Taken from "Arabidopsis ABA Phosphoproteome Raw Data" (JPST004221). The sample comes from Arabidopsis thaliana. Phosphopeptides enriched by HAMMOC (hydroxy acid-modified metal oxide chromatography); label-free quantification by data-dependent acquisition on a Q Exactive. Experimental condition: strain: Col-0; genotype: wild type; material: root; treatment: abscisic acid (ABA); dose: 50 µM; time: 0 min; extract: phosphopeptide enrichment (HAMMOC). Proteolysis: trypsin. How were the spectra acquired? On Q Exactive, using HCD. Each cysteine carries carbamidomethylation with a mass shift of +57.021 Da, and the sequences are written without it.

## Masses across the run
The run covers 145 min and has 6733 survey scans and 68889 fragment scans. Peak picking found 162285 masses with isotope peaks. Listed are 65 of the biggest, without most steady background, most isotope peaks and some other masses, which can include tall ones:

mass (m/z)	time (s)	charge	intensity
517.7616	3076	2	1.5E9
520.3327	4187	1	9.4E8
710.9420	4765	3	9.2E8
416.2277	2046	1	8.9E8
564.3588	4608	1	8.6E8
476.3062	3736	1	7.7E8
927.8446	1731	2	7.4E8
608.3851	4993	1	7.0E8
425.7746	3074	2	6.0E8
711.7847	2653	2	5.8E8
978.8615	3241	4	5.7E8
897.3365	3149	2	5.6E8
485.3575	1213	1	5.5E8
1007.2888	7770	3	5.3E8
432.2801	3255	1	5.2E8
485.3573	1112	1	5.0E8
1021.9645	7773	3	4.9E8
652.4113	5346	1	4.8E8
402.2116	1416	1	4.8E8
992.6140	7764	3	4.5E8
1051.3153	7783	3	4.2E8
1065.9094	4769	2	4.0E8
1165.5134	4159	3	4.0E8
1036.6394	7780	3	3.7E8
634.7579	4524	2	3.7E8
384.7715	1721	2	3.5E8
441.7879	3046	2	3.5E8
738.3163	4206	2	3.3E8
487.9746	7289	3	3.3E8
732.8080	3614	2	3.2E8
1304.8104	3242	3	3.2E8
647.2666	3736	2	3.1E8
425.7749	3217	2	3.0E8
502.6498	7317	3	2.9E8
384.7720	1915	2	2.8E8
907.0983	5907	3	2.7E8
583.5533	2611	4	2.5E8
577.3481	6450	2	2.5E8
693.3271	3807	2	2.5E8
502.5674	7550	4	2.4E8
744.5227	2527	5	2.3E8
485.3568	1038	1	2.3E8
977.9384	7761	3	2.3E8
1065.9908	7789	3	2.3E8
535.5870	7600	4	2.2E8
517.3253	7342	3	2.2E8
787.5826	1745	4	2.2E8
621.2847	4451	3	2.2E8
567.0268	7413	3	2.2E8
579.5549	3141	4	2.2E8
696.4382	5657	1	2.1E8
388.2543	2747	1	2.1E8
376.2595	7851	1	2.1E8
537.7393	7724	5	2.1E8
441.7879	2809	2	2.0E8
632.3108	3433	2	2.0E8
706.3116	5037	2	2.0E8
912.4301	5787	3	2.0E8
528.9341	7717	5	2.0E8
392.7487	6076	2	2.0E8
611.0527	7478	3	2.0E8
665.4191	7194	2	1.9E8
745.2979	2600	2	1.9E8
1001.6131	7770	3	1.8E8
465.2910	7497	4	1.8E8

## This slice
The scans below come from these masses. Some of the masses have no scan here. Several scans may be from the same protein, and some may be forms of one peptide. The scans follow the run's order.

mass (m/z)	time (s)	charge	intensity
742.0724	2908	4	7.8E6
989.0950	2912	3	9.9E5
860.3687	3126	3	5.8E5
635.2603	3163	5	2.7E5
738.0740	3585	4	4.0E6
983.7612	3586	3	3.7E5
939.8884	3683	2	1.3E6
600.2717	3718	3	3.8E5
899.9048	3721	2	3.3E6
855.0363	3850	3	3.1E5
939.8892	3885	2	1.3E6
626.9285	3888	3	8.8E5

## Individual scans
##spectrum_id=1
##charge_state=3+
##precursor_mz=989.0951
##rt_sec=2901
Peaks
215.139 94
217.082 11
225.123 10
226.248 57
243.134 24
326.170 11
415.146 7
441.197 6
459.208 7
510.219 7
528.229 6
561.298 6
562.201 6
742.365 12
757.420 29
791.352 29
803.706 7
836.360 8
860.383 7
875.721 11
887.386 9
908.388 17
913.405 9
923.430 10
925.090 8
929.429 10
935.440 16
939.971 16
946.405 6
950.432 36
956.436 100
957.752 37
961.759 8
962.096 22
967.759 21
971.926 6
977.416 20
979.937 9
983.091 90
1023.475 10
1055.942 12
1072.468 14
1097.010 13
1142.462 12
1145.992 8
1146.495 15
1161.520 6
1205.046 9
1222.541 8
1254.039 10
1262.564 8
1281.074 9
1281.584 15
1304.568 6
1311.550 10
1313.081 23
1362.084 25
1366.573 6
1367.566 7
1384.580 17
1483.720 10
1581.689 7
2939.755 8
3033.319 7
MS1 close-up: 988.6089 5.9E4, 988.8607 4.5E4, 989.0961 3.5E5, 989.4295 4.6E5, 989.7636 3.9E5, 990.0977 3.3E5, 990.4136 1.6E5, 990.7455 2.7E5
Annotation: 956.436 [p-H3PO4^3], 215.139 [a2], 983.091 [p-H2O^3], 791.352 [y13^2], 757.420 [y6], 1362.084 [y23^2], 243.134 [b2], 1313.081 [y23-H3PO4^2], 967.759 [p-CH4SO^3], 908.388 [y23^3], 1384.580 [b12], 1146.495 [y19^2+i], 1072.468 [y18^2], 1097.010 [y19-H3PO4^2], 1055.942 [b19-H3PO4^2], 742.365 [y13-H3PO4^2], 326.170 [b3-H2O], 217.082 [internal TD], 1023.475 [y18-H3PO4^2], 1311.550 [y22^2], 1483.720 [y13-H3PO4], 1254.039 [y21^2], 225.123 [b2-H2O], 1205.046 [y21-H3PO4^2], 1262.564 [y22-H3PO4^2], 1145.992 [y19^2], 459.208 [b4], 1367.566 [b12-H2O+i], 1581.689 [y13], 441.197 [b4-H2O], 1161.520 [y20-H3PO4^2], 561.298 [y4], 1366.573 [b12-H2O], 528.229 [b5-H2O], 971.926 [y16^2]
Possible identities: {"EITDSEFSNSHHPQVDM[Oxidation]AS[Phospho]PVREEK": 0.90}
Protein: MLO-like protein 12 (MLO12, O80961)

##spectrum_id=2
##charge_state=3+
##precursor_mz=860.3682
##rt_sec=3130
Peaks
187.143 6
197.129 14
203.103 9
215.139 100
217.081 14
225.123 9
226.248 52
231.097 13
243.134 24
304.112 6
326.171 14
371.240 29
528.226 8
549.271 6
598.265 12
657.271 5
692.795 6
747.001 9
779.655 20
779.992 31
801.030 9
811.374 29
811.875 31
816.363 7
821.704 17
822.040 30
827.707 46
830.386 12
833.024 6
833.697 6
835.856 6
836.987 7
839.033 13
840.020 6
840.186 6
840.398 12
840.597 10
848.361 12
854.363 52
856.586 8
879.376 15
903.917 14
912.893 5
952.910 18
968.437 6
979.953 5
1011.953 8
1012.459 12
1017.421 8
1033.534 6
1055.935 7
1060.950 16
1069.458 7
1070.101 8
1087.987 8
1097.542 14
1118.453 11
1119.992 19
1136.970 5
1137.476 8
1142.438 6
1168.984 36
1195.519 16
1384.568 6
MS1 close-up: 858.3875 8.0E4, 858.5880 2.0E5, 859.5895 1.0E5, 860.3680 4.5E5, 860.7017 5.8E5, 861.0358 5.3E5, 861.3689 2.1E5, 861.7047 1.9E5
Compared with scan 1, the neutral mass is about 386.18 Da lighter. Shared peaks include that scan's b2 and b12. Moved by the same mass, divided by the ion's charge: that scan's y6 to 371.240 (y3 here), y13 to 1195.519 (y10 here), y13^2 to 598.265 (y10^2 here), y18^2 to 879.376 (y15^2 here), y19^2 to 952.910 (y16^2 here).
Annotation: 215.139 [a2], 854.363 [p-H2O^3], 827.707 [p-H3PO4^3], 1168.984 [y20^2], 779.992 [y20^3+i], 371.240 [y3], 243.134 [b2], 779.655 [y20^3], 1119.992 [y20-H3PO4^2], 952.910 [y16^2], 1060.950 [y18^2], 1195.519 [y10], 879.376 [y15^2], 326.171 [b3-H2O], 1097.542 [y10-H3PO4], 197.129 [internal PV], 903.917 [y16-H3PO4^2], 217.081 [internal TD], 839.033 [p-CH4SO^3], 1012.459 [y18-H3PO4^2+i], 598.265 [y10^2], 830.386 [y15-H3PO4^2], 1118.453 [y19^2], 225.123 [b2-H2O], 1011.953 [y18-H3PO4^2], 1017.421 [y17^2], 528.226 [b5-H2O], 1069.458 [y19-H3PO4^2], 1055.935 [b19-H3PO4^2], 1384.568 [b12], 549.271 [y10-H3PO4^2], 835.856 [y14^2], 968.437 [y17-H3PO4^2], 304.112 [internal TDS], 692.795 [b12^2], 657.271 [b6-H2O]
Possible identities: {"EITDSEFSNSHHPQVDM[Oxidation]AS[Phospho]PVR": 0.90}
Protein: MLO-like protein 12 (MLO12, O80961)

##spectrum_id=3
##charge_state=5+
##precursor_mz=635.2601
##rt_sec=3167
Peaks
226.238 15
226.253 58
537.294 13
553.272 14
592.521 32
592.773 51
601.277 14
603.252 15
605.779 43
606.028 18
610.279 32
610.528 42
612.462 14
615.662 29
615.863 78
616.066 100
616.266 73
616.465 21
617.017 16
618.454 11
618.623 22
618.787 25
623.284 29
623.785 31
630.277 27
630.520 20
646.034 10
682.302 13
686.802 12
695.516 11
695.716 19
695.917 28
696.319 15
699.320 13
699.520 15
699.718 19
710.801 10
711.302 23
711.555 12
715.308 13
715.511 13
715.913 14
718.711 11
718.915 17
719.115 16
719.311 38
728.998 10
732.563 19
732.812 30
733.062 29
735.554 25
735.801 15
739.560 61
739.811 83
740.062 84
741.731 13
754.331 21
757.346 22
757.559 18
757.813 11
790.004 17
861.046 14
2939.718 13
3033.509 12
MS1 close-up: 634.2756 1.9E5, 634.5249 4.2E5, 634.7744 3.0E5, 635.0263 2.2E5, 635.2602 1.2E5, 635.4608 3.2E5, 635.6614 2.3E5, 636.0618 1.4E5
Annotation: 616.066 [p-H3PO4^5+2i], 615.863 [p-H3PO4^5+i], 616.266 [p-H3PO4^5+3i], 623.785 [y10^2+i], 623.284 [y10^2], 615.662 [p-H3PO4^5], 754.331 [y12^2], 553.272 [y4], 710.801 [b13-H3PO4^2]
Possible identities: {"FS[Phospho]DYSGQGHGHQHFFDPESQNHSYQR": 0.30, "FSDYS[Phospho]GQGHGHQHFFDPESQNHSYQR": 0.25, "FSDY[Phospho]SGQGHGHQHFFDPESQNHSYQR": 0.05}
Protein: MLO-like protein 12 (MLO12, O80961), if the peptide is right

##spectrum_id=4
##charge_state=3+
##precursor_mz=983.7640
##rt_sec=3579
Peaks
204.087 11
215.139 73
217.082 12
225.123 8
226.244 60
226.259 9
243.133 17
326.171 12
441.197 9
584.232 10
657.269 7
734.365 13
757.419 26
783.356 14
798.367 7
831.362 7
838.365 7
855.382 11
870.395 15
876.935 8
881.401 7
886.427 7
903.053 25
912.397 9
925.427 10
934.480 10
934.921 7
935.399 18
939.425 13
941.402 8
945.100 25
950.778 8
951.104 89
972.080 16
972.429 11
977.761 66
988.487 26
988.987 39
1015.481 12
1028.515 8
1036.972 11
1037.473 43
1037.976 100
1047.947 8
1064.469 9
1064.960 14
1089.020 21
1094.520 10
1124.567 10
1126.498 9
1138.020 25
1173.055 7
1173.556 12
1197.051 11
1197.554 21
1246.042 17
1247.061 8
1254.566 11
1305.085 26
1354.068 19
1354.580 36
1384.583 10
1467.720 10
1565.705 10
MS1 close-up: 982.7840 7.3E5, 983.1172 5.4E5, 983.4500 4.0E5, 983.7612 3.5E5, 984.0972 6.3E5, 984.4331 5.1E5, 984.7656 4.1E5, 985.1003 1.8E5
Against scan 1, this peptide measures about 15.99 Da lighter. The peaks in common include that scan's b2, b12 and y6. Moved by the same mass, divided by the ion's charge: that scan's y13 to 1565.705, y13^2 to 783.356, y18^2 to 1064.469, y21^2 to 1246.042, y23^2 to 1354.068.
Annotation: 951.104 [p-H3PO4^3], 215.139 [a2], 977.761 [p-H2O^3], 1354.580 [y23^2+i], 757.419 [y6], 1305.085 [y23-H3PO4^2], 903.053 [y23^3], 1197.554 [y21-H3PO4^2+i], 1089.020 [y19-H3PO4^2], 1354.068 [y23^2], 243.133 [b2], 1246.042 [y21^2], 783.356 [y13^2], 734.365 [y13-H3PO4^2], 1015.481 [y18-H3PO4^2], 217.082 [internal TD], 326.171 [b3-H2O], 1197.051 [y21-H3PO4^2], 1254.566 [y22-H3PO4^2], 1467.720 [y13-H3PO4], 1565.705 [y13], 1384.583 [b12], 1126.498 [y9], 912.397 [b16^2], 441.197 [b4-H2O], 1064.469 [y18^2], 225.123 [b2-H2O], 1028.515 [y9-H3PO4], 1047.947 [b19-H3PO4^2], 657.269 [b6-H2O]
Possible identities: {"EITDSEFSNSHHPQVDMAS[Phospho]PVREEK": 0.90}
Protein: MLO-like protein 12 (MLO12, O80961)

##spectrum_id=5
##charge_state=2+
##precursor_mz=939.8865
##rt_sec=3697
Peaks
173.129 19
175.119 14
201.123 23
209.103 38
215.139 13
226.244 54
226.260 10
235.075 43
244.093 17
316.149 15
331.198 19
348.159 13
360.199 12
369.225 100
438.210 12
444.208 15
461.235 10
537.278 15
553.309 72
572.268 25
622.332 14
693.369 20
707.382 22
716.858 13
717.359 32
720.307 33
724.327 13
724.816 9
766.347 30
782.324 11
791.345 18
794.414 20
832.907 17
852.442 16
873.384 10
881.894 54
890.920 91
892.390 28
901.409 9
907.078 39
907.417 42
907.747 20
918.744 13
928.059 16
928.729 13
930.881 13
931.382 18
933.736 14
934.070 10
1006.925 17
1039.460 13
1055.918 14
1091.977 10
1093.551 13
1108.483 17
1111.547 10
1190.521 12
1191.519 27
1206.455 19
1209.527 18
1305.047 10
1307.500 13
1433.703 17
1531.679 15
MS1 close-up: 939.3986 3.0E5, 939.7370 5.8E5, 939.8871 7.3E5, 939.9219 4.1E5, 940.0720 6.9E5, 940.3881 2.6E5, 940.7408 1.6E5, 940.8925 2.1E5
Annotation: 369.225 [y3], 553.309 [y5], 720.307 [y6], 892.390 [y8], 572.268 [b5], 201.123 [b2], 693.369 [y7-H3PO4], 794.414 [y8-H3PO4], 173.129 [a2], 1206.455 [y10], 931.382 [p-H2O^2+i], 1209.527 [y11-H3PO4], 791.345 [y7], 1108.483 [y10-H3PO4], 444.208 [b4], 316.149 [b3], 175.119 [y1], 622.332 [y6-H3PO4], 1307.500 [y11], 1039.460 [y9], 930.881 [p-H2O^2]
Possible identities: {"SLDQQTS[Phospho]FTAS[Phospho]PSPPR": 0.95}
Protein: MLO-like protein 12 (MLO12, O80961)

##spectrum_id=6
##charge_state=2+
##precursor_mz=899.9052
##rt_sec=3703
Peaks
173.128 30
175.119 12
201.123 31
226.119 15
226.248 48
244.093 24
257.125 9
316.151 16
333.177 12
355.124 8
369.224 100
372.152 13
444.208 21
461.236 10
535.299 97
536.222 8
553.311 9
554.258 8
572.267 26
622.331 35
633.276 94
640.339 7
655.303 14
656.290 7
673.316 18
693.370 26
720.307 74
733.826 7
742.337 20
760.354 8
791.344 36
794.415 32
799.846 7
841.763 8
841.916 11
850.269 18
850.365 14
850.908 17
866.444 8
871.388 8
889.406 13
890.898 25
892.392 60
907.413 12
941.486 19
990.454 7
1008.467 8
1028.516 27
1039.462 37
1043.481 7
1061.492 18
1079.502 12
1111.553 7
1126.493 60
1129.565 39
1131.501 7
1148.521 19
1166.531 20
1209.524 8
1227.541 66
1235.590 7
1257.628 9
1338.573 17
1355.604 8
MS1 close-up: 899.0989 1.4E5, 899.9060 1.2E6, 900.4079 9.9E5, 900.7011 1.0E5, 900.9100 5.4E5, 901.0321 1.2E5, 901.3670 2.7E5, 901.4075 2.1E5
Relative to scan 5, this peptide measures about 79.96 Da lighter. Recurring here: that scan's b4, b5, y1, y3, y6, y7, y8 and y9. Moved by the same mass: that scan's y10 to 1126.493, y11 to 1227.541.
Annotation: 369.224 [y3], 535.299 [y5-H3PO4], 633.276 [y5], 720.307 [y6], 1227.541 [y11], 892.392 [y8], 1126.493 [y10], 1129.565 [y11-H3PO4], 1039.462 [y9], 791.344 [y7], 622.331 [y6-H3PO4], 794.415 [y8-H3PO4], 201.123 [b2], 173.128 [a2], 1028.516 [y10-H3PO4], 572.267 [b5], 693.370 [y7-H3PO4], 890.898 [p-H2O^2], 244.093 [internal DQ], 444.208 [b4], 1166.531 [b11], 742.337 [y13^2], 1148.521 [b11-H2O], 941.486 [y9-H3PO4], 673.316 [b6], 1061.492 [b10-H2O], 1338.573 [y12-NH3], 850.908 [p-H3PO4^2], 316.151 [b3], 655.303 [b6-H2O], 889.406 [b8-H2O], 372.152 [internal DQQ], 1079.502 [b10], 907.413 [b8], 175.119 [y1], 1257.628 [y12-H3PO4], 257.125 [internal QQ], 1209.524 [y11-H2O], 760.354 [b7], 536.222 [y4], 1008.467 [b9], 1355.604 [y12], 554.258 [b5-H2O], 656.290 [b6-NH3], 799.846 [y14^2], 733.826 [y13-NH3^2], 990.454 [b9-H2O]
Possible identities: {"SLDQQTSFTASPS[Phospho]PPR": 0.99}
Protein: MLO-like protein 12 (MLO12, O80961)

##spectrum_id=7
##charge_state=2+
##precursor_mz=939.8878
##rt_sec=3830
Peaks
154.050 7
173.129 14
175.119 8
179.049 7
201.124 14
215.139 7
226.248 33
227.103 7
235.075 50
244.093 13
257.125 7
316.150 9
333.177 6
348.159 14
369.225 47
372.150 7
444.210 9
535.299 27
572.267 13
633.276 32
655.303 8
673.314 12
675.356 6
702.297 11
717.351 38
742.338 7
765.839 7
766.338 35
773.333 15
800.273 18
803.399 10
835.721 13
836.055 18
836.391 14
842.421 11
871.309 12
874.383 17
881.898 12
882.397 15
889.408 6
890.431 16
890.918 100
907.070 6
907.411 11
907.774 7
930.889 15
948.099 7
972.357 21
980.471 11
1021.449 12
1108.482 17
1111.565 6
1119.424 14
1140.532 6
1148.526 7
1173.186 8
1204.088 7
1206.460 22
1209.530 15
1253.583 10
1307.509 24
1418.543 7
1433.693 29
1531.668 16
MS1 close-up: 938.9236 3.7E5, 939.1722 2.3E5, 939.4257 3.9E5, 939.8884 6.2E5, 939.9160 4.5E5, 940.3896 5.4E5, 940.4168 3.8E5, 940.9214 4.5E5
The same precursor as scan 5, but 2 min later. A modification may sit on another residue here, which would move the fragments between the two sites. The peaks in common include that scan's b2, b3, b4, b5, y1, y3, y10 and y11.
Annotation: 369.225 [y3], 633.276 [y5], 535.299 [y5-H3PO4], 1307.509 [y11], 1206.460 [y10], 972.357 [y8], 800.273 [y6], 874.383 [y8-H3PO4], 1108.482 [y10-H3PO4], 1209.530 [y11-H3PO4], 773.333 [y7-H3PO4], 930.889 [p-H2O^2], 201.124 [b2], 1119.424 [y9], 173.129 [a2], 244.093 [internal DQ], 572.267 [b5], 1021.449 [y9-H3PO4], 871.309 [y7], 673.314 [b6], 702.297 [y6-H3PO4], 907.411 [b8], 444.210 [b4], 316.150 [b3], 175.119 [y1], 655.303 [b6-H2O], 257.125 [internal QQ], 1418.543 [y12-NH3], 1148.526 [b11-H3PO4], 742.338 [b7-H2O], 372.150 [internal DQQ], 889.408 [b8-H2O]
Possible identities: {"SLDQQTSFTAS[Phospho]PS[Phospho]PPR": 0.99}
Protein: MLO-like protein 12 (MLO12, O80961)

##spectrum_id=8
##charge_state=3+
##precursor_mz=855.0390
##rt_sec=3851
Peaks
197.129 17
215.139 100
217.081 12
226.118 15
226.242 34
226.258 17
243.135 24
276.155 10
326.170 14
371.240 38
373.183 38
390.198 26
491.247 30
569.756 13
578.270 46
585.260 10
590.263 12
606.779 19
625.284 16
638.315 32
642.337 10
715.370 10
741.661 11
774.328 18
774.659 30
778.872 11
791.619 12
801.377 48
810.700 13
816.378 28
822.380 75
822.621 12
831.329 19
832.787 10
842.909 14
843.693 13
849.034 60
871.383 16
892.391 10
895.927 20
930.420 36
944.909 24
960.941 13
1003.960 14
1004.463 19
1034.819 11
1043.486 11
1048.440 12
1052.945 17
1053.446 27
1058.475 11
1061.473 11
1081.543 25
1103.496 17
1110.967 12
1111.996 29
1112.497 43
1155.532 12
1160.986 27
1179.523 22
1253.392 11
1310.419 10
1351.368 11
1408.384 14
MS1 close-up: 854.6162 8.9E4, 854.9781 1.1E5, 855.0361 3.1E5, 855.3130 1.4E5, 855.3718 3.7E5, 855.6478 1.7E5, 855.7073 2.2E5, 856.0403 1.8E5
Compared with scan 2, the neutral mass is about 15.99 Da lighter. Recurring here: that scan's b2 and y3. Shifted by that mass, divided by the ion's charge: scan 2's y10 to 1179.523, y10^2 to 590.263, y15^2 to 871.383, y16^2 to 944.909, y18^2 to 1052.945.
Annotation: 215.139 [a2], 822.380 [p-H3PO4^3], 849.034 [p-H2O^3], 1112.497 [y20-H3PO4^2+i], 371.240 [y3], 774.659 [y20^3+i], 1111.996 [y20-H3PO4^2], 1160.986 [y20^2], 1053.446 [y18^2+i], 1081.543 [y10-H3PO4], 944.909 [y16^2], 243.135 [b2], 1179.523 [y10], 895.927 [y16-H3PO4^2], 1004.463 [y18-H3PO4^2+i], 774.328 [y20^3], 1052.945 [y18^2], 871.383 [y15^2], 326.170 [b3-H2O], 1003.960 [y18-H3PO4^2], 590.263 [y10^2], 778.872 [y14-H3PO4^2], 1061.473 [y19-H3PO4^2], 642.337 [y6-H3PO4]
Possible identities: {"EITDSEFSNSHHPQVDMAS[Phospho]PVR": 0.90}
Protein: MLO-like protein 12 (MLO12, O80961)

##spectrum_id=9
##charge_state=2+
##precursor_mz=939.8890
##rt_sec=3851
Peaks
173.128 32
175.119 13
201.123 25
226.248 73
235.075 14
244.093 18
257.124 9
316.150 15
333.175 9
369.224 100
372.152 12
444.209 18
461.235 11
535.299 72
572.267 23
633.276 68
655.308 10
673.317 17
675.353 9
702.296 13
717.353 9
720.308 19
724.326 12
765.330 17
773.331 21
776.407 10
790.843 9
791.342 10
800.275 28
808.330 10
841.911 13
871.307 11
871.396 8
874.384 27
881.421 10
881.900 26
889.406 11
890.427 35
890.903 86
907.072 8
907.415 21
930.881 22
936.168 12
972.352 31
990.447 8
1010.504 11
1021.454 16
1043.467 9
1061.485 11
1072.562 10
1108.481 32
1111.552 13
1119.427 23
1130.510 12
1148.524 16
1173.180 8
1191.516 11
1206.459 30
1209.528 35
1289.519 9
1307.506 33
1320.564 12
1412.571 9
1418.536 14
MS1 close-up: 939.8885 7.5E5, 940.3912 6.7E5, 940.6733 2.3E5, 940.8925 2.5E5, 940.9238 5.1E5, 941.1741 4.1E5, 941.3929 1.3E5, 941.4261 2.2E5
Same precursor as scan 7 and at about the same time. The peaks in common include that scan's y3, y5, y6, y7, y8, y9, y10 and y11.
Annotation: 369.224 [y3], 890.903 [p-H3PO4^2], 535.299 [y5-H3PO4], 633.276 [y5], 1209.528 [y11-H3PO4], 1307.506 [y11], 1108.481 [y10-H3PO4], 173.128 [a2], 972.352 [y8], 1206.459 [y10], 800.275 [y6], 874.384 [y8-H3PO4], 201.123 [b2], 572.267 [b5], 1119.427 [y9], 930.881 [p-H2O^2], 773.331 [y7-H3PO4], 907.415 [b8], 444.209 [b4], 244.093 [internal DQ], 673.317 [b6], 1021.454 [y9-H3PO4], 1148.524 [b11-H3PO4], 316.150 [b3], 1418.536 [y12-NH3], 702.296 [y6-H3PO4], 175.119 [y1], 372.152 [internal DQQ], 1061.485 [b10-H2O], 871.307 [y7], 889.406 [b8-H2O], 791.342 [y14-H3PO4^2+i], 655.308 [b6-H2O], 257.124 [internal QQ], 1412.571 [b13-H3PO4], 790.843 [y14-H3PO4^2], 990.447 [b9-H2O]
Possible identities: {"SLDQQTSFTAS[Phospho]PS[Phospho]PPR": 0.99}
Protein: MLO-like protein 12 (MLO12, O80961)

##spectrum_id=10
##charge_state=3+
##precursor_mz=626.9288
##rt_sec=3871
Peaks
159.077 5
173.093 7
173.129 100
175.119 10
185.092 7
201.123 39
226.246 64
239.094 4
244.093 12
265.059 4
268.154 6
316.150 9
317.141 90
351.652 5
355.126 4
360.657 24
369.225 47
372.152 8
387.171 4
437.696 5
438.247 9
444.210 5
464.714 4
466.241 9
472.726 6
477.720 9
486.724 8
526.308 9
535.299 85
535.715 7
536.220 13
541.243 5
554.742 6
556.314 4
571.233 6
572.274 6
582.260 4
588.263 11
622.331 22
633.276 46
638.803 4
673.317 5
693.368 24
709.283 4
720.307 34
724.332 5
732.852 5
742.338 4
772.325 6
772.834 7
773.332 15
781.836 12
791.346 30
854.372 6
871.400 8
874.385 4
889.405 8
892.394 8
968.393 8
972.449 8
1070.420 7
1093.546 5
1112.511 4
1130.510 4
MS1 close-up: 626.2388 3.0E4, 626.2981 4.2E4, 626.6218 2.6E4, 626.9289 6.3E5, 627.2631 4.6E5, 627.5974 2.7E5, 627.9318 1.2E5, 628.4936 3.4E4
Same neutral mass as scan 9, in a different charge state and at about the same time. A modification may sit on another residue here, which would move the fragments between the two sites. Recurring here: that scan's b2, b3, b4, b5, b6, y1, y3 and y5.
Annotation: 173.129 [a2], 317.141 [y5^2], 535.299 [y5-H3PO4], 369.225 [y3], 633.276 [y5], 201.123 [b2], 720.307 [y6], 791.346 [y7], 693.368 [y7-H3PO4], 360.657 [y6^2], 622.331 [y6-H3PO4], 773.332 [y7-H2O], 536.220 [y4], 244.093 [internal DQ], 175.119 [y1], 316.150 [b3], 438.247 [y4-H3PO4], 372.152 [internal DQQ], 889.405 [b8-H3PO4], 892.394 [y8], 1070.420 [b9-H2O], 185.092 [internal SP], 173.093 [internal TA], 572.274 [b5], 554.742 [y10-H3PO4^2], 268.154 [y5-H3PO4^2], 159.077 [internal AS], 673.317 [b6], 444.210 [b4], 351.652 [y6-H2O^2], 437.696 [y8-H2O^2], 874.385 [y8-H2O], 387.171 [y7-H2O^2], 265.059 [internal PS[Phospho]], 742.338 [b7-H3PO4], 709.283 [y12-H2O^2]
Possible identities: {"SLDQQTS[Phospho]FTASPS[Phospho]PPR": 0.80, "SLDQQTSFT[Phospho]ASPS[Phospho]PPR": 0.10}
Protein: MLO-like protein 12 (MLO12, O80961)

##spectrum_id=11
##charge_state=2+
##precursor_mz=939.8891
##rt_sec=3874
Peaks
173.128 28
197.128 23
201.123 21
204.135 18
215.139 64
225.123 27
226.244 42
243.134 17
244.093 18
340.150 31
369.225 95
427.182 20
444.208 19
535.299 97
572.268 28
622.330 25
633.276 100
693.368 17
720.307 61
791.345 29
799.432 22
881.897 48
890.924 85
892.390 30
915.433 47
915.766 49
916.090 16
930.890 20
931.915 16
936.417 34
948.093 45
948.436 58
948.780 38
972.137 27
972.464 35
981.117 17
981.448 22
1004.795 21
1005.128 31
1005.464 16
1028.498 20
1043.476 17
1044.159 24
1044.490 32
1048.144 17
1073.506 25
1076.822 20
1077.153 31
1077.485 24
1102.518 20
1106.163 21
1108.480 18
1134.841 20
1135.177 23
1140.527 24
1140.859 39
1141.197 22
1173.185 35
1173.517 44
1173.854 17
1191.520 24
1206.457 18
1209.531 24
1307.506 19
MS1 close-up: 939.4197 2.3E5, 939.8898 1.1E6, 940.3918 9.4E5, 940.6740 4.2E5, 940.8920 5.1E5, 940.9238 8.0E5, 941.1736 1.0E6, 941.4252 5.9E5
The same precursor as scan 9 and at about the same time. A modification may sit on another residue here, which would move the fragments between the two sites. Shared peaks include that scan's b2, b4, b5, y3, y5, y10 and y11.
Annotation: 633.276 [y5], 535.299 [y5-H3PO4], 369.225 [y3], 720.307 [y6], 892.390 [y8], 791.345 [y7], 572.268 [b5], 173.128 [a2], 622.330 [y6-H3PO4], 1209.531 [y11-H3PO4], 201.123 [b2], 930.890 [p-H2O^2], 427.182 [b4-NH3], 1307.506 [y11], 444.208 [b4], 1206.457 [y10], 1108.480 [y10-H3PO4], 693.368 [y7-H3PO4]
Possible identities: {"SLDQQTS[Phospho]FTASPS[Phospho]PPR": 0.95}
Protein: MLO-like protein 12 (MLO12, O80961)

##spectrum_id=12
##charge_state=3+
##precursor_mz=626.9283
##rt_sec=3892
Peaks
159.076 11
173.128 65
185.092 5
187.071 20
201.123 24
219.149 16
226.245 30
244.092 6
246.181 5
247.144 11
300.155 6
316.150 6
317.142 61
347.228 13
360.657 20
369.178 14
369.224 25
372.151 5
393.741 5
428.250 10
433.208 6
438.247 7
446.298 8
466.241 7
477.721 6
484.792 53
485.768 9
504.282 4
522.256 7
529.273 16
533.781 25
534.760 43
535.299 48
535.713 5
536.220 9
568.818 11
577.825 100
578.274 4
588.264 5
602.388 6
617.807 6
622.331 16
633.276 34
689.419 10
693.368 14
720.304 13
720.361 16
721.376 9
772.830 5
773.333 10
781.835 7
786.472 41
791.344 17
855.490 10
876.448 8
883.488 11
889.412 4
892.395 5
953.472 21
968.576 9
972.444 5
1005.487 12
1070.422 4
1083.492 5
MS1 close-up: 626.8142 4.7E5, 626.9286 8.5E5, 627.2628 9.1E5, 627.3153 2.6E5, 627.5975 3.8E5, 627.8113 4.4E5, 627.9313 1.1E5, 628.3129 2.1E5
The same neutral mass as scan 9, in a different charge state. A modification may sit on another residue here, which would move the fragments between the two sites. The peaks in common include scan 9's b2, b3, y3 and y5.
Annotation: 173.128 [a2], 317.142 [y5^2], 535.299 [y5-H3PO4], 633.276 [y5], 369.224 [y3], 201.123 [b2], 360.657 [y6^2], 791.344 [y7], 622.331 [y6-H3PO4], 693.368 [y7-H3PO4], 720.304 [y6], 773.333 [y7-H2O], 536.220 [y4], 438.247 [y4-H3PO4], 316.150 [b3], 892.395 [y8], 372.151 [internal DQQ], 1070.422 [b9-H2O], 889.412 [b8-H3PO4]
Possible identities: {"SLDQQTS[Phospho]FTASPS[Phospho]PPR": 0.65, "SLDQQT[Phospho]SFTASPS[Phospho]PPR": 0.30}
Protein: MLO-like protein 12 (MLO12, O80961)

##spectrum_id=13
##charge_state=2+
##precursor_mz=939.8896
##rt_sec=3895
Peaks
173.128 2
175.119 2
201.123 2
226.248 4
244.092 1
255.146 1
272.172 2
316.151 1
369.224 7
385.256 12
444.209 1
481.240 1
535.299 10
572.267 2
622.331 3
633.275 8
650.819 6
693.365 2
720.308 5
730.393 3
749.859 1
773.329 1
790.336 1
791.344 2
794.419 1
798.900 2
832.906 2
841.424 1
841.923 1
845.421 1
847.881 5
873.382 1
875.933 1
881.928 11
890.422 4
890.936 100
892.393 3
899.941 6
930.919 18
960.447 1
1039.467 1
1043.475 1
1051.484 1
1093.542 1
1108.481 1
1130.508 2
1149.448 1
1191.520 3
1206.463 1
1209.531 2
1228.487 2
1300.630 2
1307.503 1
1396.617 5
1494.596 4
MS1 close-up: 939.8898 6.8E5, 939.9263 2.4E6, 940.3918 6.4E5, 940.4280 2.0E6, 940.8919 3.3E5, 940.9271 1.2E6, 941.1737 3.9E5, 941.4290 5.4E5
Same precursor as scan 11 and at about the same time. Recurring here: that scan's b5, y3, y5, y6, y7, y8, y10 and y11.
Annotation: 535.299 [y5-H3PO4], 633.275 [y5], 369.224 [y3], 720.308 [y6], 622.331 [y6-H3PO4], 892.393 [y8], 791.344 [y7], 272.172 [y2], 175.119 [y1], 693.365 [y7-H3PO4], 173.128 [a2], 1209.531 [y11-H3PO4], 572.267 [b5], 201.123 [b2], 1228.487 [b11-H2O], 1206.463 [y10], 1307.503 [y11], 444.209 [b4], 1108.481 [y10-H3PO4], 255.146 [y2-NH3], 773.329 [y7-H2O], 794.419 [y8-H3PO4], 316.151 [b3], 1039.467 [y9]
Possible identities: {"SLDQQTS[Phospho]FTASPS[Phospho]PPR": 0.95}
Protein: MLO-like protein 12 (MLO12, O80961)

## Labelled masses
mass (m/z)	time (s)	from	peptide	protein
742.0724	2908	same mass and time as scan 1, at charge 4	EITDSEFSNSHHPQVDM[Oxidation]AS[Phospho]PVREEK	MLO12
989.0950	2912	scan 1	EITDSEFSNSHHPQVDM[Oxidation]AS[Phospho]PVREEK	MLO12
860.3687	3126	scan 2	EITDSEFSNSHHPQVDM[Oxidation]AS[Phospho]PVR	MLO12
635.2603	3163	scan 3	FS[Phospho]DYSGQGHGHQHFFDPESQNHSYQR (only a guess)	MLO12, if the peptide is right
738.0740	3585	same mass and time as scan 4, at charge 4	EITDSEFSNSHHPQVDMAS[Phospho]PVREEK	MLO12
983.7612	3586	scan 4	EITDSEFSNSHHPQVDMAS[Phospho]PVREEK	MLO12
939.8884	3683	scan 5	SLDQQTS[Phospho]FTAS[Phospho]PSPPR	MLO12
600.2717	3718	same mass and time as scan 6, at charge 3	SLDQQTSFTASPS[Phospho]PPR	MLO12
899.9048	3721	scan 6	SLDQQTSFTASPS[Phospho]PPR	MLO12
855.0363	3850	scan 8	EITDSEFSNSHHPQVDMAS[Phospho]PVR	MLO12
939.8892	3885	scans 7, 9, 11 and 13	SLDQQTSFTAS[Phospho]PS[Phospho]PPR	MLO12
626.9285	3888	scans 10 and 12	SLDQQTS[Phospho]FTASPS[Phospho]PPR (site uncertain)	MLO12

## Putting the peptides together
- Scans 1, 2, 4, 5, 6, 7, 8, 9, 10, 11, 12 and 13: 3 peptides of MLO-like protein 12 (MLO12, O80961). These scans cover residues 493-508 and 535-559 of its 576 residues. Scan 3 may belong here too.